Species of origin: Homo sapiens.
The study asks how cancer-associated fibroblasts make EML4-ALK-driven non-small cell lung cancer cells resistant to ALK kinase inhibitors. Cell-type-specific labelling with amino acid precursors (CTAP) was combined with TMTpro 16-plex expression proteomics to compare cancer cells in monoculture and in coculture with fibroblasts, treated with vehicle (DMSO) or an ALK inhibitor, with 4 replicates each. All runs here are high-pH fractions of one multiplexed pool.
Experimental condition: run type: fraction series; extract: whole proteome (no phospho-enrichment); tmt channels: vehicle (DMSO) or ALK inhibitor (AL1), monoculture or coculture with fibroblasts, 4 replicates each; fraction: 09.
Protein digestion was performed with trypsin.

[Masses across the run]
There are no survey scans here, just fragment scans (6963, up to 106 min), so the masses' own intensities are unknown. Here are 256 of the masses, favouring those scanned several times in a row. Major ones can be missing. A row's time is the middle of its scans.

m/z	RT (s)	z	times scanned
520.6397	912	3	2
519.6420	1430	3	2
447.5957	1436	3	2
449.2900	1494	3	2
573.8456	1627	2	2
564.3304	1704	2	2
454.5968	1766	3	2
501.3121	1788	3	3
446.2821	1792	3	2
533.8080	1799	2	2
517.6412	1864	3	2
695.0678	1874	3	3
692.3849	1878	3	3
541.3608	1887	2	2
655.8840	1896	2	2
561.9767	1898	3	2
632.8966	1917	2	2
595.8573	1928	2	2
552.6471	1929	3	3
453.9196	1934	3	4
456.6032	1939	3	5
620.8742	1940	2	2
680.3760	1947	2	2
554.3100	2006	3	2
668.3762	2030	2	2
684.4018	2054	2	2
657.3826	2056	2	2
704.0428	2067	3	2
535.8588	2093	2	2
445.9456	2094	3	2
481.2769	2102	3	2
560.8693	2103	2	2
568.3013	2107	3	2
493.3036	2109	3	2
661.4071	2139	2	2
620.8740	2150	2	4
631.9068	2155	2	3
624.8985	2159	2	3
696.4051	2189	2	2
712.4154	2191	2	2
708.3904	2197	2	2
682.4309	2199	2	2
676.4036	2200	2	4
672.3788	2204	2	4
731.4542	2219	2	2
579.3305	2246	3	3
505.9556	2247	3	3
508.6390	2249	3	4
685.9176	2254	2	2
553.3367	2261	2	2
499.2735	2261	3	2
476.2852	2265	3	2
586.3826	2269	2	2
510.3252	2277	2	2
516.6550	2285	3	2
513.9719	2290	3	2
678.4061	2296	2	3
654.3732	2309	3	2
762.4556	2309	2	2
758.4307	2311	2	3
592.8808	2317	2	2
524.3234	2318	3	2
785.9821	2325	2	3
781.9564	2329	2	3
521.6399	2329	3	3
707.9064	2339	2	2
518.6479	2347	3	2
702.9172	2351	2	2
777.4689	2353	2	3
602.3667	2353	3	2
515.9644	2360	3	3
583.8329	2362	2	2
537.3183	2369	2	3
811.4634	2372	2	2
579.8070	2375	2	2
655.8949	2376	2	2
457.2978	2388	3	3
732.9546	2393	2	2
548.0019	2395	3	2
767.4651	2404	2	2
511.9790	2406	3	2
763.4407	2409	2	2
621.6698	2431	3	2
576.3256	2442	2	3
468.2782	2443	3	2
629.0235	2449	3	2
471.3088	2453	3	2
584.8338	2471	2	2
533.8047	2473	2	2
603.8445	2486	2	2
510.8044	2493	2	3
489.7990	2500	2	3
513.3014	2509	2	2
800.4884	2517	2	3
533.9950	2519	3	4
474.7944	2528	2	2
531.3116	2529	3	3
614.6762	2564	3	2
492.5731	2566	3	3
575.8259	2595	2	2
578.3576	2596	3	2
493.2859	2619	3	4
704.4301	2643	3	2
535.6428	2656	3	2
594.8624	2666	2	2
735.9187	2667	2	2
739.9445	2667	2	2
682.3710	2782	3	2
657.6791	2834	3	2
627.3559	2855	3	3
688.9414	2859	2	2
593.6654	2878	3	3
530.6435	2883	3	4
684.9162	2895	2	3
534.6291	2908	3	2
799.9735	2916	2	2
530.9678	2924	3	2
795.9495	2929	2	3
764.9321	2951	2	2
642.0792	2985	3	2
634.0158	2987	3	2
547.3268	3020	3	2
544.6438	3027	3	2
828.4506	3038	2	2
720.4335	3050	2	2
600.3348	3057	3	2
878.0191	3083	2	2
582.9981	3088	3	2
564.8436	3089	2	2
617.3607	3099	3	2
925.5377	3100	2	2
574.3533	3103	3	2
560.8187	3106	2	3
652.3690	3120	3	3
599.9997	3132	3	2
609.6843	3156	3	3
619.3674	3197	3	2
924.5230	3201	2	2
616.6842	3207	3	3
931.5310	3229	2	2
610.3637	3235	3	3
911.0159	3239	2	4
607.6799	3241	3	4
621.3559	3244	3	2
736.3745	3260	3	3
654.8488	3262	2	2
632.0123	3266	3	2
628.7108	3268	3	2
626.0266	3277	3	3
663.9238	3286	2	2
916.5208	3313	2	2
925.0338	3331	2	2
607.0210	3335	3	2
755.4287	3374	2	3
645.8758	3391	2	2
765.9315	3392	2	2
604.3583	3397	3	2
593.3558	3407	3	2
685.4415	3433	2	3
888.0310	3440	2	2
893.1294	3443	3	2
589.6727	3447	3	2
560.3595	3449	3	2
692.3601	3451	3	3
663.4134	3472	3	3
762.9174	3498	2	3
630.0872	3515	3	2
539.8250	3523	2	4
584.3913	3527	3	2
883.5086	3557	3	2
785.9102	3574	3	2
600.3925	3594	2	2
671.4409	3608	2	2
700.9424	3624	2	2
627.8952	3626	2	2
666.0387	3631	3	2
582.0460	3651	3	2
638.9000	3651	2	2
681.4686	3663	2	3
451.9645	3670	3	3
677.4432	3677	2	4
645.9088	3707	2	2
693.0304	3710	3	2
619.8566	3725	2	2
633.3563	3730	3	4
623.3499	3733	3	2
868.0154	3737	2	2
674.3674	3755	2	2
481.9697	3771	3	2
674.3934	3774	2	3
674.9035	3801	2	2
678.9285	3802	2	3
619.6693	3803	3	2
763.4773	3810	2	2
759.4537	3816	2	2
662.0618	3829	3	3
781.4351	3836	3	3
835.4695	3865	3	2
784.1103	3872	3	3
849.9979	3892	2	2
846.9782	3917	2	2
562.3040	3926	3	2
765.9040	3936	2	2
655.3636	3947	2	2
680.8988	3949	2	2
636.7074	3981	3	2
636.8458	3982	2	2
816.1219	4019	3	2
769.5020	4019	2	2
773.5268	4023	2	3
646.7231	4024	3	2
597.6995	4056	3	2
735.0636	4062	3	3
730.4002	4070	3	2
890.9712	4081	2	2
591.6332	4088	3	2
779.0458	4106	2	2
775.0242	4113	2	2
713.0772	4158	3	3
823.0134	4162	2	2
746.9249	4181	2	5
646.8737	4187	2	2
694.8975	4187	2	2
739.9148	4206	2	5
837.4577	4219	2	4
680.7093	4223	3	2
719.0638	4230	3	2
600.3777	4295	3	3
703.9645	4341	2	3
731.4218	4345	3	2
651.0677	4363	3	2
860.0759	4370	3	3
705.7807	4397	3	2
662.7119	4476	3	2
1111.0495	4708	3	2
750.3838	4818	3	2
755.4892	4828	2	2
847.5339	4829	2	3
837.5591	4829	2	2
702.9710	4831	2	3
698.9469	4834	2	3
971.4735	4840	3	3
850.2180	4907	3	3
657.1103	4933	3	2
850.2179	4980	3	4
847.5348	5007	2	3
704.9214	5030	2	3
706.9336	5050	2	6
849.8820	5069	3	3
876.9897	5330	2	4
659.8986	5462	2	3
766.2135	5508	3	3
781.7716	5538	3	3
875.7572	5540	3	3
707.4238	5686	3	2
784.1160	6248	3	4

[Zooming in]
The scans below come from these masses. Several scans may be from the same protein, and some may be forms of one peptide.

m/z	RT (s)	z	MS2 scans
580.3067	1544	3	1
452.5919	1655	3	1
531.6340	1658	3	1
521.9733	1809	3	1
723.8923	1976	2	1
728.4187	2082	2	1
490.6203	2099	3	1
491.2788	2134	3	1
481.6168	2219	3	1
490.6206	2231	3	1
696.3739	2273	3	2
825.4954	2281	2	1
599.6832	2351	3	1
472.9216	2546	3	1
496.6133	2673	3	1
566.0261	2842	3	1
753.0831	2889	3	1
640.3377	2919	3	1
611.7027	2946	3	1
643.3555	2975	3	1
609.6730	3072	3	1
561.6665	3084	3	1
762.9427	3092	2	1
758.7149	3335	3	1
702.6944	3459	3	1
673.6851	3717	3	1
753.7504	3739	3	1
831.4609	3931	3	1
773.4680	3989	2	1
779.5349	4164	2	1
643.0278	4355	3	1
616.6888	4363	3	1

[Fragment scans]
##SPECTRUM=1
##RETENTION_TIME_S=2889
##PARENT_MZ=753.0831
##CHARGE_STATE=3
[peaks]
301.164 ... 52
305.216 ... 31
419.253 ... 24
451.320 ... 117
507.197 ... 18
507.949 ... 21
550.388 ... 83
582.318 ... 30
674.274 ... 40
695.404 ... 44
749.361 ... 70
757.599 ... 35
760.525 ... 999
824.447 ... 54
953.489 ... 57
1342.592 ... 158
Ions assigned: 301.164 int. RSG; 305.216 whole tag; 419.253 b1; 451.320 y1; 550.388 y2; 582.318 b2; 695.404 b3; 749.361 b10++; 760.525 y4; 824.447 b4; 953.489 b5
Assignment: (+304.21)-NYIEERSGEDPLVK(+304.21)
Chance of being right: 99%

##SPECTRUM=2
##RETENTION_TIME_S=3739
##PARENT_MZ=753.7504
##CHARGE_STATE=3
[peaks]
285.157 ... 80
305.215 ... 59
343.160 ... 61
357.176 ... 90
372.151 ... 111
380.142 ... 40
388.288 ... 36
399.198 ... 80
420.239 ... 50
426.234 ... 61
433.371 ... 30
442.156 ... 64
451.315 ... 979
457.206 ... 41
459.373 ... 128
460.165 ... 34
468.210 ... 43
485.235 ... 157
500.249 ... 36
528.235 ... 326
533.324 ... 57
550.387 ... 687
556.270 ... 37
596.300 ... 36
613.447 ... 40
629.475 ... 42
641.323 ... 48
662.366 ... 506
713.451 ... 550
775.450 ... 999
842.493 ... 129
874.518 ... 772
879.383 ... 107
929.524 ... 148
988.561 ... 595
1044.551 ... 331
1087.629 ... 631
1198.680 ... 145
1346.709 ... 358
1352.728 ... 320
Ions assigned: 305.215 whole tag; 343.160 int. VQD; 380.142 int. SEY; 420.239 b1; 451.315 y1; 457.206 int. NVQD; 460.165 int. QDSE; 533.324 b2; 550.387 y2; 662.366 b3; 713.451 y3; 775.450 b4; 842.493 y4; 874.518 b5; 929.524 y5; 988.561 b6; 1044.551 y6; 1087.629 b7
Assignment: (+304.21)-DIEIVNVQDSEYVK(+304.21)
Chance of being right: 99%

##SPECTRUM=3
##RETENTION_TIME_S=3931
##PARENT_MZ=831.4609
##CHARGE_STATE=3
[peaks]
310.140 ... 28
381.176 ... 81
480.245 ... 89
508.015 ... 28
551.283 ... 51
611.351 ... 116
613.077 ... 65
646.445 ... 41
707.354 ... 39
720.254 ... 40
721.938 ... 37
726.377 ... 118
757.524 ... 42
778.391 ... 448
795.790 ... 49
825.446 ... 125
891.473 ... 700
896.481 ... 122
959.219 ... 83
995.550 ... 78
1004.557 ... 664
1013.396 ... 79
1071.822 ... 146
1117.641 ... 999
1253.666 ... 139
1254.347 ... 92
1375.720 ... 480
Ions assigned: 310.140 int. PPD; 381.176 int. PPDA; 480.245 int. PPDAV; 551.283 int. PPDAVA; 611.351 y2; 707.354 b4; 726.377 y3; 778.391 b5; 825.446 y4; 891.473 b6; 896.481 y5; 995.550 y6; 1004.557 b7; 1117.641 b8; 1375.720 y10
Assignment: (+304.21)-SGEEALIIPPDAVAVDC(+57.02)K(+304.21)
Chance of being right: 99%

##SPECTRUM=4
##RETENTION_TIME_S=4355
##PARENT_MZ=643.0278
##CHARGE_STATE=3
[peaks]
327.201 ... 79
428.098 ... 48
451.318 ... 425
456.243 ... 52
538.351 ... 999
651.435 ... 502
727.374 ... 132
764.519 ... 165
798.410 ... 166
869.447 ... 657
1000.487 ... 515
Ions assigned: 451.318 y1; 538.351 y2; 651.435 y3; 727.374 b4; 764.519 y4; 798.410 b5; 869.447 b6; 1000.487 b7
Assignment: (+304.21)-YMGAAAMYLISK(+304.21)
Chance of being right: 99%

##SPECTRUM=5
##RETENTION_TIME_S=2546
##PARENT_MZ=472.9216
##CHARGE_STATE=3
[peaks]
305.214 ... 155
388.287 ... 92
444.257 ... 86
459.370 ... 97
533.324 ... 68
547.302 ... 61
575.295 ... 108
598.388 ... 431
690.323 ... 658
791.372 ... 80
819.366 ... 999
Ions assigned: 305.214 whole tag; 444.257 b4; 547.302 a5; 575.295 b5; 598.388 y2; 690.323 b6; 791.372 a7; 819.366 b7
Assignment: SSRLMDEFK(+304.21)
Chance of being right: 98%

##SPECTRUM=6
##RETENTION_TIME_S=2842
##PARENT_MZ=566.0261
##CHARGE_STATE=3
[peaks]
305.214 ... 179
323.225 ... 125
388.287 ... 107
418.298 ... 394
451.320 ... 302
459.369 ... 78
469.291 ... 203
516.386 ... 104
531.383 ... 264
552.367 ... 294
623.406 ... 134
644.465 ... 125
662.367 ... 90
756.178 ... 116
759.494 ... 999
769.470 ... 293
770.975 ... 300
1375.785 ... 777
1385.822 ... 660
Ions assigned: 305.214 whole tag; 418.298 b1; 451.320 y1; 469.291 y6++; 531.383 b2; 552.367 y2; 623.406 y3; 644.465 b3; 759.494 b4
Assignment: (+304.21)-LILDSARATK(+304.21)
Chance of being right: 99%

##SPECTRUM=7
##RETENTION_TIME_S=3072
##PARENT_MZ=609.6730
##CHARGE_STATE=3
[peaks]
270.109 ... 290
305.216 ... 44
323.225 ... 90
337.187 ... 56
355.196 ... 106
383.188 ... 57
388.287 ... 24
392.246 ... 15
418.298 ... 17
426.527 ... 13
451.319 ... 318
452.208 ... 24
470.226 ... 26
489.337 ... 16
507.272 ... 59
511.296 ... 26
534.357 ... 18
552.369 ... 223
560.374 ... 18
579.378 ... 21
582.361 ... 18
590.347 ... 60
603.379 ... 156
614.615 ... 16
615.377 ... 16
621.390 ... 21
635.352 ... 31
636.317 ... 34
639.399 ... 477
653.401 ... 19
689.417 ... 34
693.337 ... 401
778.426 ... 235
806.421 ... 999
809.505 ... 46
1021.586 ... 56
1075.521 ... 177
Ions assigned: 270.109 int. PDG; 305.216 whole tag; 392.246 b1; 451.319 y1; 470.226 int. PDGLS; 507.272 b2; 511.296 y7++; 534.357 y2-H2O; 552.369 y2; 621.390 y3-H2O; 636.317 b3; 639.399 y3; 693.337 b4; 778.426 a5; 806.421 b5; 809.505 y5; 1021.586 y7; 1075.521 b8
Assignment: (+304.21)-SDEGLPDGLSTK(+304.21)
Chance of being right: 99%

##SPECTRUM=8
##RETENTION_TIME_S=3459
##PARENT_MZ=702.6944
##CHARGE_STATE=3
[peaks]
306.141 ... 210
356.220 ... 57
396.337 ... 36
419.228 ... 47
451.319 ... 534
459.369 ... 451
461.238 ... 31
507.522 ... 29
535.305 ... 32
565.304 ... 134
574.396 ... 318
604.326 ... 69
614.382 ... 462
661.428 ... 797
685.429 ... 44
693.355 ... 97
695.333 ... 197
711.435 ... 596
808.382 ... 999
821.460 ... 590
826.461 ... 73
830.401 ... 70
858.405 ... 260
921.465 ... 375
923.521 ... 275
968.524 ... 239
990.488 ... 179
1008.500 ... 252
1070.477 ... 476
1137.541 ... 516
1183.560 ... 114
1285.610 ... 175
Ions assigned: 356.220 y3++; 451.319 y1; 535.305 b2; 614.382 y2; 695.333 b3; 711.435 y3; 826.461 y4; 830.401 a4; 858.405 b4; 923.521 y5; 1070.477 b6; 1183.560 b7
Assignment: (+304.21)-ETC(+57.02)YPDIPDPYK(+304.21)
Chance of being right: 99%

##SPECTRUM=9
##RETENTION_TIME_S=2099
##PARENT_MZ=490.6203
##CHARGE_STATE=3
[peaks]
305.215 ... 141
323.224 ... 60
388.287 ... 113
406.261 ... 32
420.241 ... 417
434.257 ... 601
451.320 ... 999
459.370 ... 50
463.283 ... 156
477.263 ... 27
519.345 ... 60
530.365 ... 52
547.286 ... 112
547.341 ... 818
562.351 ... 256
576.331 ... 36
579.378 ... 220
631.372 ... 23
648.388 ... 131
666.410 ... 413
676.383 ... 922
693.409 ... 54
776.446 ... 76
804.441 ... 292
Ions assigned: 305.215 whole tag; 406.261 a1; 434.257 b1; 451.320 y1; 519.345 a2; 547.341 b2; 562.351 y2-NH3; 579.378 y2; 648.388 a3; 666.410 y3; 676.383 b3; 776.446 a4; 804.441 b4
Assignment: (+304.21)-ELEQSQK(+304.21)
Chance of being right: 99%

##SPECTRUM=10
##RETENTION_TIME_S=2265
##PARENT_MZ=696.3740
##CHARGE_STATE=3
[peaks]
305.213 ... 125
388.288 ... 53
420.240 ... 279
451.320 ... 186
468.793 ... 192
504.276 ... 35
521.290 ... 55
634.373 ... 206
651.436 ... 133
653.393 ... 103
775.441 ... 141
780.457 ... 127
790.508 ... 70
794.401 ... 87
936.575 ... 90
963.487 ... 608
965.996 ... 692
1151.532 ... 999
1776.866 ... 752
Ions assigned: 305.213 whole tag; 420.240 b1; 451.320 y1; 468.793 y5++; 521.290 b2; 634.373 b3; 651.436 y3; 790.508 y4-NH3; 794.401 b4; 936.575 y5; 1151.532 b7
Assignment: (+304.21)-DTIC(+57.02)NQDERISK(+304.21)
Chance of being right: 99%

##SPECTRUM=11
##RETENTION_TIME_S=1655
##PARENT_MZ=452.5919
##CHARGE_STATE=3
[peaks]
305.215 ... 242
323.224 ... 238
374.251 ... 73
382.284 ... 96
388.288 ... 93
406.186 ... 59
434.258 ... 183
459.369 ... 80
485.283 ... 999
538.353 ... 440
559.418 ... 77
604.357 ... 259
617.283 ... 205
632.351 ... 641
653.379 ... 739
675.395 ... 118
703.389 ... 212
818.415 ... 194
Ions assigned: 305.215 whole tag; 485.283 b4; 538.353 y2; 604.357 a5; 632.351 b5; 653.379 y3; 675.395 a6; 703.389 b6; 818.415 b7
Assignment: VRTQFADSK(+304.21)
Chance of being right: 99%

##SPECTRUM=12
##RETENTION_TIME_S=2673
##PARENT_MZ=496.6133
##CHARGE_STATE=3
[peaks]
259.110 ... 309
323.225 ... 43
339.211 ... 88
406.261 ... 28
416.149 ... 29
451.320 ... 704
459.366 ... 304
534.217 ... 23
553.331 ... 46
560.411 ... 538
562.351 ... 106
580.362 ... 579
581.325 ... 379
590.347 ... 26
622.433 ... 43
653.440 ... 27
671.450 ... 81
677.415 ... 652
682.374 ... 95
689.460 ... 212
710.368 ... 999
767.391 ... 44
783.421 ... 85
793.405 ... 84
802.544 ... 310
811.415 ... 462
Ions assigned: 339.211 y3++; 406.261 a1; 451.320 y1; 553.331 a2; 562.351 y2-H2O; 580.362 y2; 581.325 b2; 677.415 y3; 682.374 a3; 710.368 b3; 783.421 a4; 793.405 b4-H2O; 811.415 b4
Assignment: (+304.21)-EFETPEK(+304.21)
Chance of being right: 98%

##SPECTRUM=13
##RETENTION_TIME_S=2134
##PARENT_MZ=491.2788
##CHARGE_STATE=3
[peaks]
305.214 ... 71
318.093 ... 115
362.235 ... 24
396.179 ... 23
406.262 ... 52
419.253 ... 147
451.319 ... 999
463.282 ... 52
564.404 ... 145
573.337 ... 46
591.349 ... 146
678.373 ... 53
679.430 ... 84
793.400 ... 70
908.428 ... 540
Ions assigned: 305.214 whole tag; 318.093 int. SDD; 419.253 b1; 451.319 y1; 564.404 y2; 573.337 b3-H2O; 678.373 b4; 679.430 y3; 793.400 b5; 908.428 b6
Assignment: (+304.21)-NATSDDIK(+304.21)
Chance of being right: 99%

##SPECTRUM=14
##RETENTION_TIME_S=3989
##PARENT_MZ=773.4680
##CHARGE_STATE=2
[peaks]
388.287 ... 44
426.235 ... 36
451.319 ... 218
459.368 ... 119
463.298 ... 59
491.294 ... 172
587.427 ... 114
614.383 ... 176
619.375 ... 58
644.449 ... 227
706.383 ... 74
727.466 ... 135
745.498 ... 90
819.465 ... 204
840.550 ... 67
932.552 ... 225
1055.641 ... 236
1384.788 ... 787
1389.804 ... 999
Ions assigned: 451.319 y1; 463.298 a1; 491.294 b1; 614.383 y2; 706.383 b3; 727.466 y3; 819.465 b4; 840.550 y4; 932.552 b5; 1055.641 y6
Assignment: (+304.21)-WTNLLYK(+304.21)
Chance of being right: 99%

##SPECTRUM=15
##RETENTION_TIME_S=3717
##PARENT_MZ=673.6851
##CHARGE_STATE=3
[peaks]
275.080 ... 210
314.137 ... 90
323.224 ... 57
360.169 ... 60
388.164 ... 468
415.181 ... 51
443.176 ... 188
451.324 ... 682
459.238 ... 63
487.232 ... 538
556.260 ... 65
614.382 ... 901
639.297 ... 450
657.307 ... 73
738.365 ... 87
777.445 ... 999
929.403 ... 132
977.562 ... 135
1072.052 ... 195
Ions assigned: 275.080 b2; 314.137 int. PTD; 360.169 a3; 388.164 b3; 443.176 int. PTDE; 451.324 y1; 459.238 a4; 487.232 b4; 556.260 int. PTDEI; 614.382 y2; 657.307 int. PTDEIT; 777.445 y3; 929.403 b8; 977.562 y5
Assignment: C(+57.02)NLVPTDEITVYYK(+304.21)
Chance of being right: 99%

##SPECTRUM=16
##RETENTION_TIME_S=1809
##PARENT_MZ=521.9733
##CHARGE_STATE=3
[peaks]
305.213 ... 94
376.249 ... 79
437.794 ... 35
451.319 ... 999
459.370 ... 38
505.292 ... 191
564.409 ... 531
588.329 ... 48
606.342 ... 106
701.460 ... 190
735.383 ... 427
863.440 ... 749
Ions assigned: 305.213 whole tag; 376.249 b1; 451.319 y1; 505.292 b2; 564.409 y2; 588.329 b3-H2O; 606.342 b3; 701.460 y3; 735.383 b4; 863.440 b5
Assignment: (+304.21)-AETEQHIK(+304.21)
Chance of being right: 99%

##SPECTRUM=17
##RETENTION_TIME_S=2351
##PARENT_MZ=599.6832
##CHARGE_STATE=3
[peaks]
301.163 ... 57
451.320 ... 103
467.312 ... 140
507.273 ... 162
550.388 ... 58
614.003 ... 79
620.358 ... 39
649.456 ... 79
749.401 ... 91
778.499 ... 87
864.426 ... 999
Ions assigned: 451.320 y1; 467.312 y5++; 507.273 b2; 550.388 y2; 620.358 b3; 649.456 y3; 749.401 b4; 864.426 b5
Assignment: (+304.21)-SDLEDQRVVK(+304.21)
Chance of being right: 99%

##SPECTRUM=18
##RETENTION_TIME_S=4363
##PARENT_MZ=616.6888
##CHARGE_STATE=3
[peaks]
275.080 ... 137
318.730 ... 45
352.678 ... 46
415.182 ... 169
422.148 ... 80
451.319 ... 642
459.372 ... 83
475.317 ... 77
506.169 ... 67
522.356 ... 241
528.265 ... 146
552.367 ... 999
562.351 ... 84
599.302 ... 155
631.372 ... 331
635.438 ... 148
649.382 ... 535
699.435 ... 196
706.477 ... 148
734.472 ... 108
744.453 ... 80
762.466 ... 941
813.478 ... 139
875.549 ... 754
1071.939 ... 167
Ions assigned: 275.080 int. C(+57.02)N; 422.148 int. C(+57.02)NF; 451.319 y1; 475.317 b2; 552.367 y2; 562.351 b3; 631.372 b4-H2O; 649.382 b4; 699.435 y3; 734.472 a5; 744.453 b5-H2O; 762.466 b5; 813.478 y4; 875.549 b6
Assignment: (+304.21)-GLSSLLC(+57.02)NFTK(+304.21)
Chance of being right: 99%

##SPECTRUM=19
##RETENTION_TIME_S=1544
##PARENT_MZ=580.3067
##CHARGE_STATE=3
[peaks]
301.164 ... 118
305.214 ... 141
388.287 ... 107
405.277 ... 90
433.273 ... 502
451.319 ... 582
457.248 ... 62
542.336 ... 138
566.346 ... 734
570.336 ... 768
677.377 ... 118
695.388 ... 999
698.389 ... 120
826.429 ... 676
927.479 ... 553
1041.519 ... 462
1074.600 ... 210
Ions assigned: 305.214 whole tag; 405.277 a1; 433.273 b1; 451.319 y1; 457.248 b5++; 542.336 a2; 566.346 y2; 570.336 b2; 677.377 y3-H2O; 695.388 y3; 698.389 b3; 826.429 y4; 927.479 y5; 1041.519 y6
Assignment: (+304.21)-QHQNTMEDK(+304.21)
Chance of being right: 99%

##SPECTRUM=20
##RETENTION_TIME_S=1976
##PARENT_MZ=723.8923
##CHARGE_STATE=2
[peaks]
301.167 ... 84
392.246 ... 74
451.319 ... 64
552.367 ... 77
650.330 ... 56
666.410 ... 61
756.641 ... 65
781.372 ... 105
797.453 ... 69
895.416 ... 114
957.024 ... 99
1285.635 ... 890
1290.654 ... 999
Ions assigned: 392.246 b1; 451.319 y1; 552.367 y2; 650.330 b3; 666.410 y3; 781.372 b4; 797.453 y4; 895.416 b5
Assignment: (+304.21)-SEEMNTK(+304.21)
Chance of being right: 99%

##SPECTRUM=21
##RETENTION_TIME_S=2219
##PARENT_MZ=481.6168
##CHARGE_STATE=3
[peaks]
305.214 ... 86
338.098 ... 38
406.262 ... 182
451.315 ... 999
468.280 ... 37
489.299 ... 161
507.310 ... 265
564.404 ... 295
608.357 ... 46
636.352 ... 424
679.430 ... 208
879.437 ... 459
Ions assigned: 305.214 whole tag; 406.262 b1; 451.315 y1; 489.299 b2-H2O; 507.310 b2; 564.404 y2; 608.357 a3; 636.352 b3; 679.430 y3; 879.437 b5
Assignment: (+304.21)-TTEQDLK(+304.21)
Chance of being right: 99%

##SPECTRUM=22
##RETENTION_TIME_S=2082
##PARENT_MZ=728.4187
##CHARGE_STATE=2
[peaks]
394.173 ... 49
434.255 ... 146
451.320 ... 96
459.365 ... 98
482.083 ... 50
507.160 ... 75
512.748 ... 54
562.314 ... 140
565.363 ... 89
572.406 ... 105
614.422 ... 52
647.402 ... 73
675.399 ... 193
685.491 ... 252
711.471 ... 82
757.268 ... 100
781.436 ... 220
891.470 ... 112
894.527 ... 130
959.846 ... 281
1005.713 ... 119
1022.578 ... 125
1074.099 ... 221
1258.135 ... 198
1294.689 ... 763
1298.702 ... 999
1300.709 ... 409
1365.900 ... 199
Ions assigned: 434.255 b1; 451.320 y1; 562.314 b2; 565.363 y2; 647.402 a3; 675.399 b3; 781.436 y4; 891.470 b5; 894.527 y5; 1022.578 y6
Assignment: (+304.21)-EQISENK(+304.21)
Chance of being right: 99%

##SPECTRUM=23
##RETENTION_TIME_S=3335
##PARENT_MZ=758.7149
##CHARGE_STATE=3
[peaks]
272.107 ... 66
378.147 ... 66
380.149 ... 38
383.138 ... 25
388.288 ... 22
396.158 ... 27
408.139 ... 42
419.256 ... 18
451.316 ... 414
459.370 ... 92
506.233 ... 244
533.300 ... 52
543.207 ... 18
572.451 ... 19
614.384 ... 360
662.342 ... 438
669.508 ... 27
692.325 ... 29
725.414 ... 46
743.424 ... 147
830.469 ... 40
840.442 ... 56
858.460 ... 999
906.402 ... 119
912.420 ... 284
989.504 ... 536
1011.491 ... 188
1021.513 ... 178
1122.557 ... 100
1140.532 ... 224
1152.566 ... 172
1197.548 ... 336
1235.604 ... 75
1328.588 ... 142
Ions assigned: 378.147 int. MYT-H2O; 396.158 int. MYT; 408.139 int. YDE; 419.256 b1; 451.316 y1; 533.300 b2; 543.207 int. YTYD; 614.384 y2; 662.342 b3; 725.414 y3-H2O; 743.424 y3; 830.469 a5; 840.442 b5-H2O; 858.460 b5; 989.504 b6; 1021.513 y5; 1122.557 y6; 1152.566 b7; 1235.604 b8-H2O
Assignment: (+304.21)-NNEPVMYTYDEYK(+304.21)
Chance of being right: 99%

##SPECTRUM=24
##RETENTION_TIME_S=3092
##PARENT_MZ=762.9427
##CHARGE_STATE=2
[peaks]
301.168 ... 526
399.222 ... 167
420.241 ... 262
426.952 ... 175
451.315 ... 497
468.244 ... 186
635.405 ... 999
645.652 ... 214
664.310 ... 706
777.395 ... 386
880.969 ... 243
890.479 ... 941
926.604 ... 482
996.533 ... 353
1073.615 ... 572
Ions assigned: 420.241 b1; 451.315 y1; 635.405 y3; 664.310 b3; 777.395 b4; 890.479 b5
Assignment: (+304.21)-DEDLLPSK(+304.21)
Chance of being right: 98%

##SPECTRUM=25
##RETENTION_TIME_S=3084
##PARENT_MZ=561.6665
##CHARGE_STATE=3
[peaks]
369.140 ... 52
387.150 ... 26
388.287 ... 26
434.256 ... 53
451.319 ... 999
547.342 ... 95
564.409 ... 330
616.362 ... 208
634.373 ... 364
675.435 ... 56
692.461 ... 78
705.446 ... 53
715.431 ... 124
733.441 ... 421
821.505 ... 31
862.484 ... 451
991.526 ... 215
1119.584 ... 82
Ions assigned: 369.140 int. EEQ-H2O; 387.150 int. EEQ; 434.256 b1; 451.319 y1; 547.342 b2; 564.409 y2; 616.362 b3-H2O; 634.373 b3; 675.435 y3-NH3; 692.461 y3; 705.446 a4; 715.431 b4-H2O; 733.441 b4; 821.505 y4; 862.484 b5; 991.526 b6; 1119.584 b7
Assignment: (+304.21)-ELSVEEQIK(+304.21)
Chance of being right: 99%

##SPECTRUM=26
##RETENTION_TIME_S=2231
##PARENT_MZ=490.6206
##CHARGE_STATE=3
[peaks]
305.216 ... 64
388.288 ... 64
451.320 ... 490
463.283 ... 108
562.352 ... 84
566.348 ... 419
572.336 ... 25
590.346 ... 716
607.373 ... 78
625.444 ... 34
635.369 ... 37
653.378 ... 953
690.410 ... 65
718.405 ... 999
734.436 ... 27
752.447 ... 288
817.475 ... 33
Ions assigned: 305.216 whole tag; 451.320 y1; 463.283 a2; 562.352 a3; 566.348 y2; 572.336 b3-H2O; 590.346 b3; 635.369 y3-H2O; 653.378 y3; 690.410 a4; 718.405 b4; 734.436 y4-H2O; 752.447 y4; 817.475 b5
Assignment: (+304.21)-GEVQVSDK(+304.21)
Chance of being right: 99%

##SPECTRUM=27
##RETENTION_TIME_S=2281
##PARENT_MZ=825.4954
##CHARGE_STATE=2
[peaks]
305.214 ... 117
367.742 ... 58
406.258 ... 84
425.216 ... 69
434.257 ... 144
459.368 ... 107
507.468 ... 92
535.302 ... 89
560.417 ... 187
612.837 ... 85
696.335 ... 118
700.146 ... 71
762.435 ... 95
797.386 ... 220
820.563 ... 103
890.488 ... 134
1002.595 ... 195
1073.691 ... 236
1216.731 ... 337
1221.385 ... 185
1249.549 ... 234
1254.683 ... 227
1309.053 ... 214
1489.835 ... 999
Ions assigned: nothing assigned
Assignment: unknown

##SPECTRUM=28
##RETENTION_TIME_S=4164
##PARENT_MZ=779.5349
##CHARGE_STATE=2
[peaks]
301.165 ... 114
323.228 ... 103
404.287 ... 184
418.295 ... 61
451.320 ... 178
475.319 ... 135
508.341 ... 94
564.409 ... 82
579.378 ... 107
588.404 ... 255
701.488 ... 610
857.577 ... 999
Ions assigned: 404.287 b1; 451.320 y1; 475.319 b2; 564.409 y2; 588.404 b3; 701.488 b4; 857.577 y5
Assignment: (+304.21)-VALLPPVLK(+304.21)
Chance of being right: 99%

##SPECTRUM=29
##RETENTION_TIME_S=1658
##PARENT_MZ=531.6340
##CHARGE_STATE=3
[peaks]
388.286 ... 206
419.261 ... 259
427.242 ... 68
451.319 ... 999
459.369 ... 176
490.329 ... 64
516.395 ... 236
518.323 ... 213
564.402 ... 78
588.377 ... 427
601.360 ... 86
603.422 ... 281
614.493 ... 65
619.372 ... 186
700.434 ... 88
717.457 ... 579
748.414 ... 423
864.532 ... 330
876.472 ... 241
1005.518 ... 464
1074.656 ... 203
Ions assigned: 419.261 b1; 451.319 y1; 490.329 a2; 518.323 b2; 588.377 y2; 601.360 b3-H2O; 619.372 b3; 748.414 b4; 876.472 b5; 1005.518 b6
Assignment: (+304.21)-NVTEQEHK(+304.21)
Chance of being right: 99%

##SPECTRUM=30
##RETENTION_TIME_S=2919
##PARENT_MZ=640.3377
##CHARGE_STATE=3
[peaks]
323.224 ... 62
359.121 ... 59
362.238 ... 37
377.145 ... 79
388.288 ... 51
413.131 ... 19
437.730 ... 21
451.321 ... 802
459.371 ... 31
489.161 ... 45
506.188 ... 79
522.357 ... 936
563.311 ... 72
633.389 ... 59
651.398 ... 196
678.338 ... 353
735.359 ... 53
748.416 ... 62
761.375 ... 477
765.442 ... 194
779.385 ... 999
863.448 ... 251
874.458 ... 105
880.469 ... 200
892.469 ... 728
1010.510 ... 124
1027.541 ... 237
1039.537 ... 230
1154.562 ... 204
Ions assigned: 359.121 int. DNE; 362.238 b1; 377.145 int. FDN; 451.321 y1; 506.188 int. FDNE; 522.357 y2; 563.311 b3; 633.389 y3-H2O; 651.398 y3; 678.338 b4; 748.416 y4-NH3; 761.375 b5-H2O; 765.442 y4; 779.385 b5; 863.448 y5-NH3; 874.458 b6-H2O; 880.469 y5; 892.469 b6; 1010.510 y6-NH3; 1027.541 y6; 1039.537 b7; 1154.562 b8
Assignment: (+304.21)-GSNDTIFDNEAK(+304.21)
Chance of being right: 99%

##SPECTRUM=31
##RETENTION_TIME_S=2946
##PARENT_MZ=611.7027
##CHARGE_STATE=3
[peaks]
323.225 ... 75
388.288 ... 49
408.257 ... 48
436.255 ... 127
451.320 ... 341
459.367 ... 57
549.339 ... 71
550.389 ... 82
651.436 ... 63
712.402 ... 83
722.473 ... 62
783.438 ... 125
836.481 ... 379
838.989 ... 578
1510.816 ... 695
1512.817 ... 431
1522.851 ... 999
Ions assigned: 408.257 a1; 436.255 b1; 451.320 y1; 549.339 b2; 550.389 y2; 651.436 y3; 712.402 b3; 722.473 y4; 783.438 b4
Assignment: (+304.21)-MLYAATRATVK(+304.21)
Chance of being right: 99%

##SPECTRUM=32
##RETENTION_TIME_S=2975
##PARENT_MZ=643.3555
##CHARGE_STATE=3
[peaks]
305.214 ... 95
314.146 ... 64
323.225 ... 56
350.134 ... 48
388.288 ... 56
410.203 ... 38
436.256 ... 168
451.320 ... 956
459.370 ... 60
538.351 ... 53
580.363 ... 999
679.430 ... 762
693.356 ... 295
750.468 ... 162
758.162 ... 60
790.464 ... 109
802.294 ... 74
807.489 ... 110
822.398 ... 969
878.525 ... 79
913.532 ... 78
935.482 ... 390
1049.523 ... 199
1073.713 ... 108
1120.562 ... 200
Ions assigned: 305.214 whole tag; 314.146 int. NAQ; 436.256 b1; 451.320 y1; 580.363 y2; 679.430 y3; 693.356 b3; 790.464 y4-NH3; 807.489 y4; 822.398 b4; 878.525 y5; 935.482 b5; 1049.523 b6; 1120.562 b7
Assignment: (+304.21)-MQEELNAQVEK(+304.21) picked at isotope +1
Chance of being right: 99%

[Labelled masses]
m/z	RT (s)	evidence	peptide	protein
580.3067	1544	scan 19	(+304.21)-QHQNTMEDK(+304.21)	PRKDC
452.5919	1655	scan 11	VRTQFADSK(+304.21)	DST
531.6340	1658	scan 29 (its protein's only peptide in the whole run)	(+304.21)-NVTEQEHK(+304.21)	ZZEF1 (rests on one peptide)
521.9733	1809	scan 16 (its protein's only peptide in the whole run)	(+304.21)-AETEQHIK(+304.21)	ARAP1 (rests on one peptide)
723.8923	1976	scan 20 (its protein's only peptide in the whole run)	(+304.21)-SEEMNTK(+304.21)	PPFIA1 (rests on one peptide)
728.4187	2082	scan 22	(+304.21)-EQISENK(+304.21)	DST
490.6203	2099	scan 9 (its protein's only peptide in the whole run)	(+304.21)-ELEQSQK(+304.21)	MPRIP (rests on one peptide)
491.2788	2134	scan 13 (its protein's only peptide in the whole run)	(+304.21)-NATSDDIK(+304.21)	DNAJC5 (rests on one peptide)
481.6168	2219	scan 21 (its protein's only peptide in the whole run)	(+304.21)-TTEQDLK(+304.21)	TARDBP (rests on one peptide)
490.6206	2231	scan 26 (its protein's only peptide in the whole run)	(+304.21)-GEVQVSDK(+304.21)	SBDS (rests on one peptide)
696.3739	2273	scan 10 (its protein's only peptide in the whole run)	(+304.21)-DTIC(+57.02)NQDERISK(+304.21)	CORO1C (rests on one peptide)
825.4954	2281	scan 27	unknown	-
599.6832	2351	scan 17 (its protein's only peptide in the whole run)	(+304.21)-SDLEDQRVVK(+304.21)	RAB27A (rests on one peptide)
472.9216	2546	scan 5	SSRLMDEFK(+304.21)	PRKDC
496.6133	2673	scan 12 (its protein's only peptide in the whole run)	(+304.21)-EFETPEK(+304.21)	NOP58 (rests on one peptide)
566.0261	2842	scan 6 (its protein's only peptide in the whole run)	(+304.21)-LILDSARATK(+304.21)	TKT (rests on one peptide)
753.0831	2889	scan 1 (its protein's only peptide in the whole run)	(+304.21)-NYIEERSGEDPLVK(+304.21)	GNG11 (rests on one peptide)
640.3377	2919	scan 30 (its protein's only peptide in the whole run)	(+304.21)-GSNDTIFDNEAK(+304.21)	PITPNC1 (or a close relative) (rests on one peptide)
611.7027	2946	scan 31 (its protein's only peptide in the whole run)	(+304.21)-MLYAATRATVK(+304.21)	TWF2 (rests on one peptide)
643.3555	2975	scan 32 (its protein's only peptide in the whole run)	(+304.21)-MQEELNAQVEK(+304.21) picked at isotope +1	SELENOS (rests on one peptide)
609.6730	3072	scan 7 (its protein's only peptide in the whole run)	(+304.21)-SDEGLPDGLSTK(+304.21)	RNF214 (rests on one peptide)
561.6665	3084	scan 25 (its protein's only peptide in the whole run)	(+304.21)-ELSVEEQIK(+304.21)	LIMA1 (rests on one peptide)
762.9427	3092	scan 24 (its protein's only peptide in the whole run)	(+304.21)-DEDLLPSK(+304.21)	LCMT1 (rests on one peptide)
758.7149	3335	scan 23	(+304.21)-NNEPVMYTYDEYK(+304.21)	COL8A1
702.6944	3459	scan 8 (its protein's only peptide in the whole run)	(+304.21)-ETC(+57.02)YPDIPDPYK(+304.21)	OSMR (rests on one peptide)
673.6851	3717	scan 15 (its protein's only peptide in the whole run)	C(+57.02)NLVPTDEITVYYK(+304.21)	IARS1 (rests on one peptide)
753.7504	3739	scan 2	(+304.21)-DIEIVNVQDSEYVK(+304.21)	DST
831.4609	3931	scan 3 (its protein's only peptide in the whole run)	(+304.21)-SGEEALIIPPDAVAVDC(+57.02)K(+304.21)	ITM2B (rests on one peptide)
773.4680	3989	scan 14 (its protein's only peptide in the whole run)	(+304.21)-WTNLLYK(+304.21)	SURF6 (rests on one peptide)
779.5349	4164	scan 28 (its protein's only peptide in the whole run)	(+304.21)-VALLPPVLK(+304.21)	CARMIL1 (rests on one peptide)
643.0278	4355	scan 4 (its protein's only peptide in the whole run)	(+304.21)-YMGAAAMYLISK(+304.21)	PTGES2 (rests on one peptide)
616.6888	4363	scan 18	(+304.21)-GLSSLLC(+57.02)NFTK(+304.21)	PRKDC

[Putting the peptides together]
- Scans 2, 11 and 22: 3 peptides of Dystonin (DST, Q03001). These scans cover residues 3538-3551, 6083-6089 and 7478-7486 of its 7570 residues.
- Scans 5, 18 and 19: 3 peptides of DNA-dependent protein kinase catalytic subunit (PRKDC, P78527). These scans cover residues 140-148, 226-236 and 2351-2359 of its 4128 residues.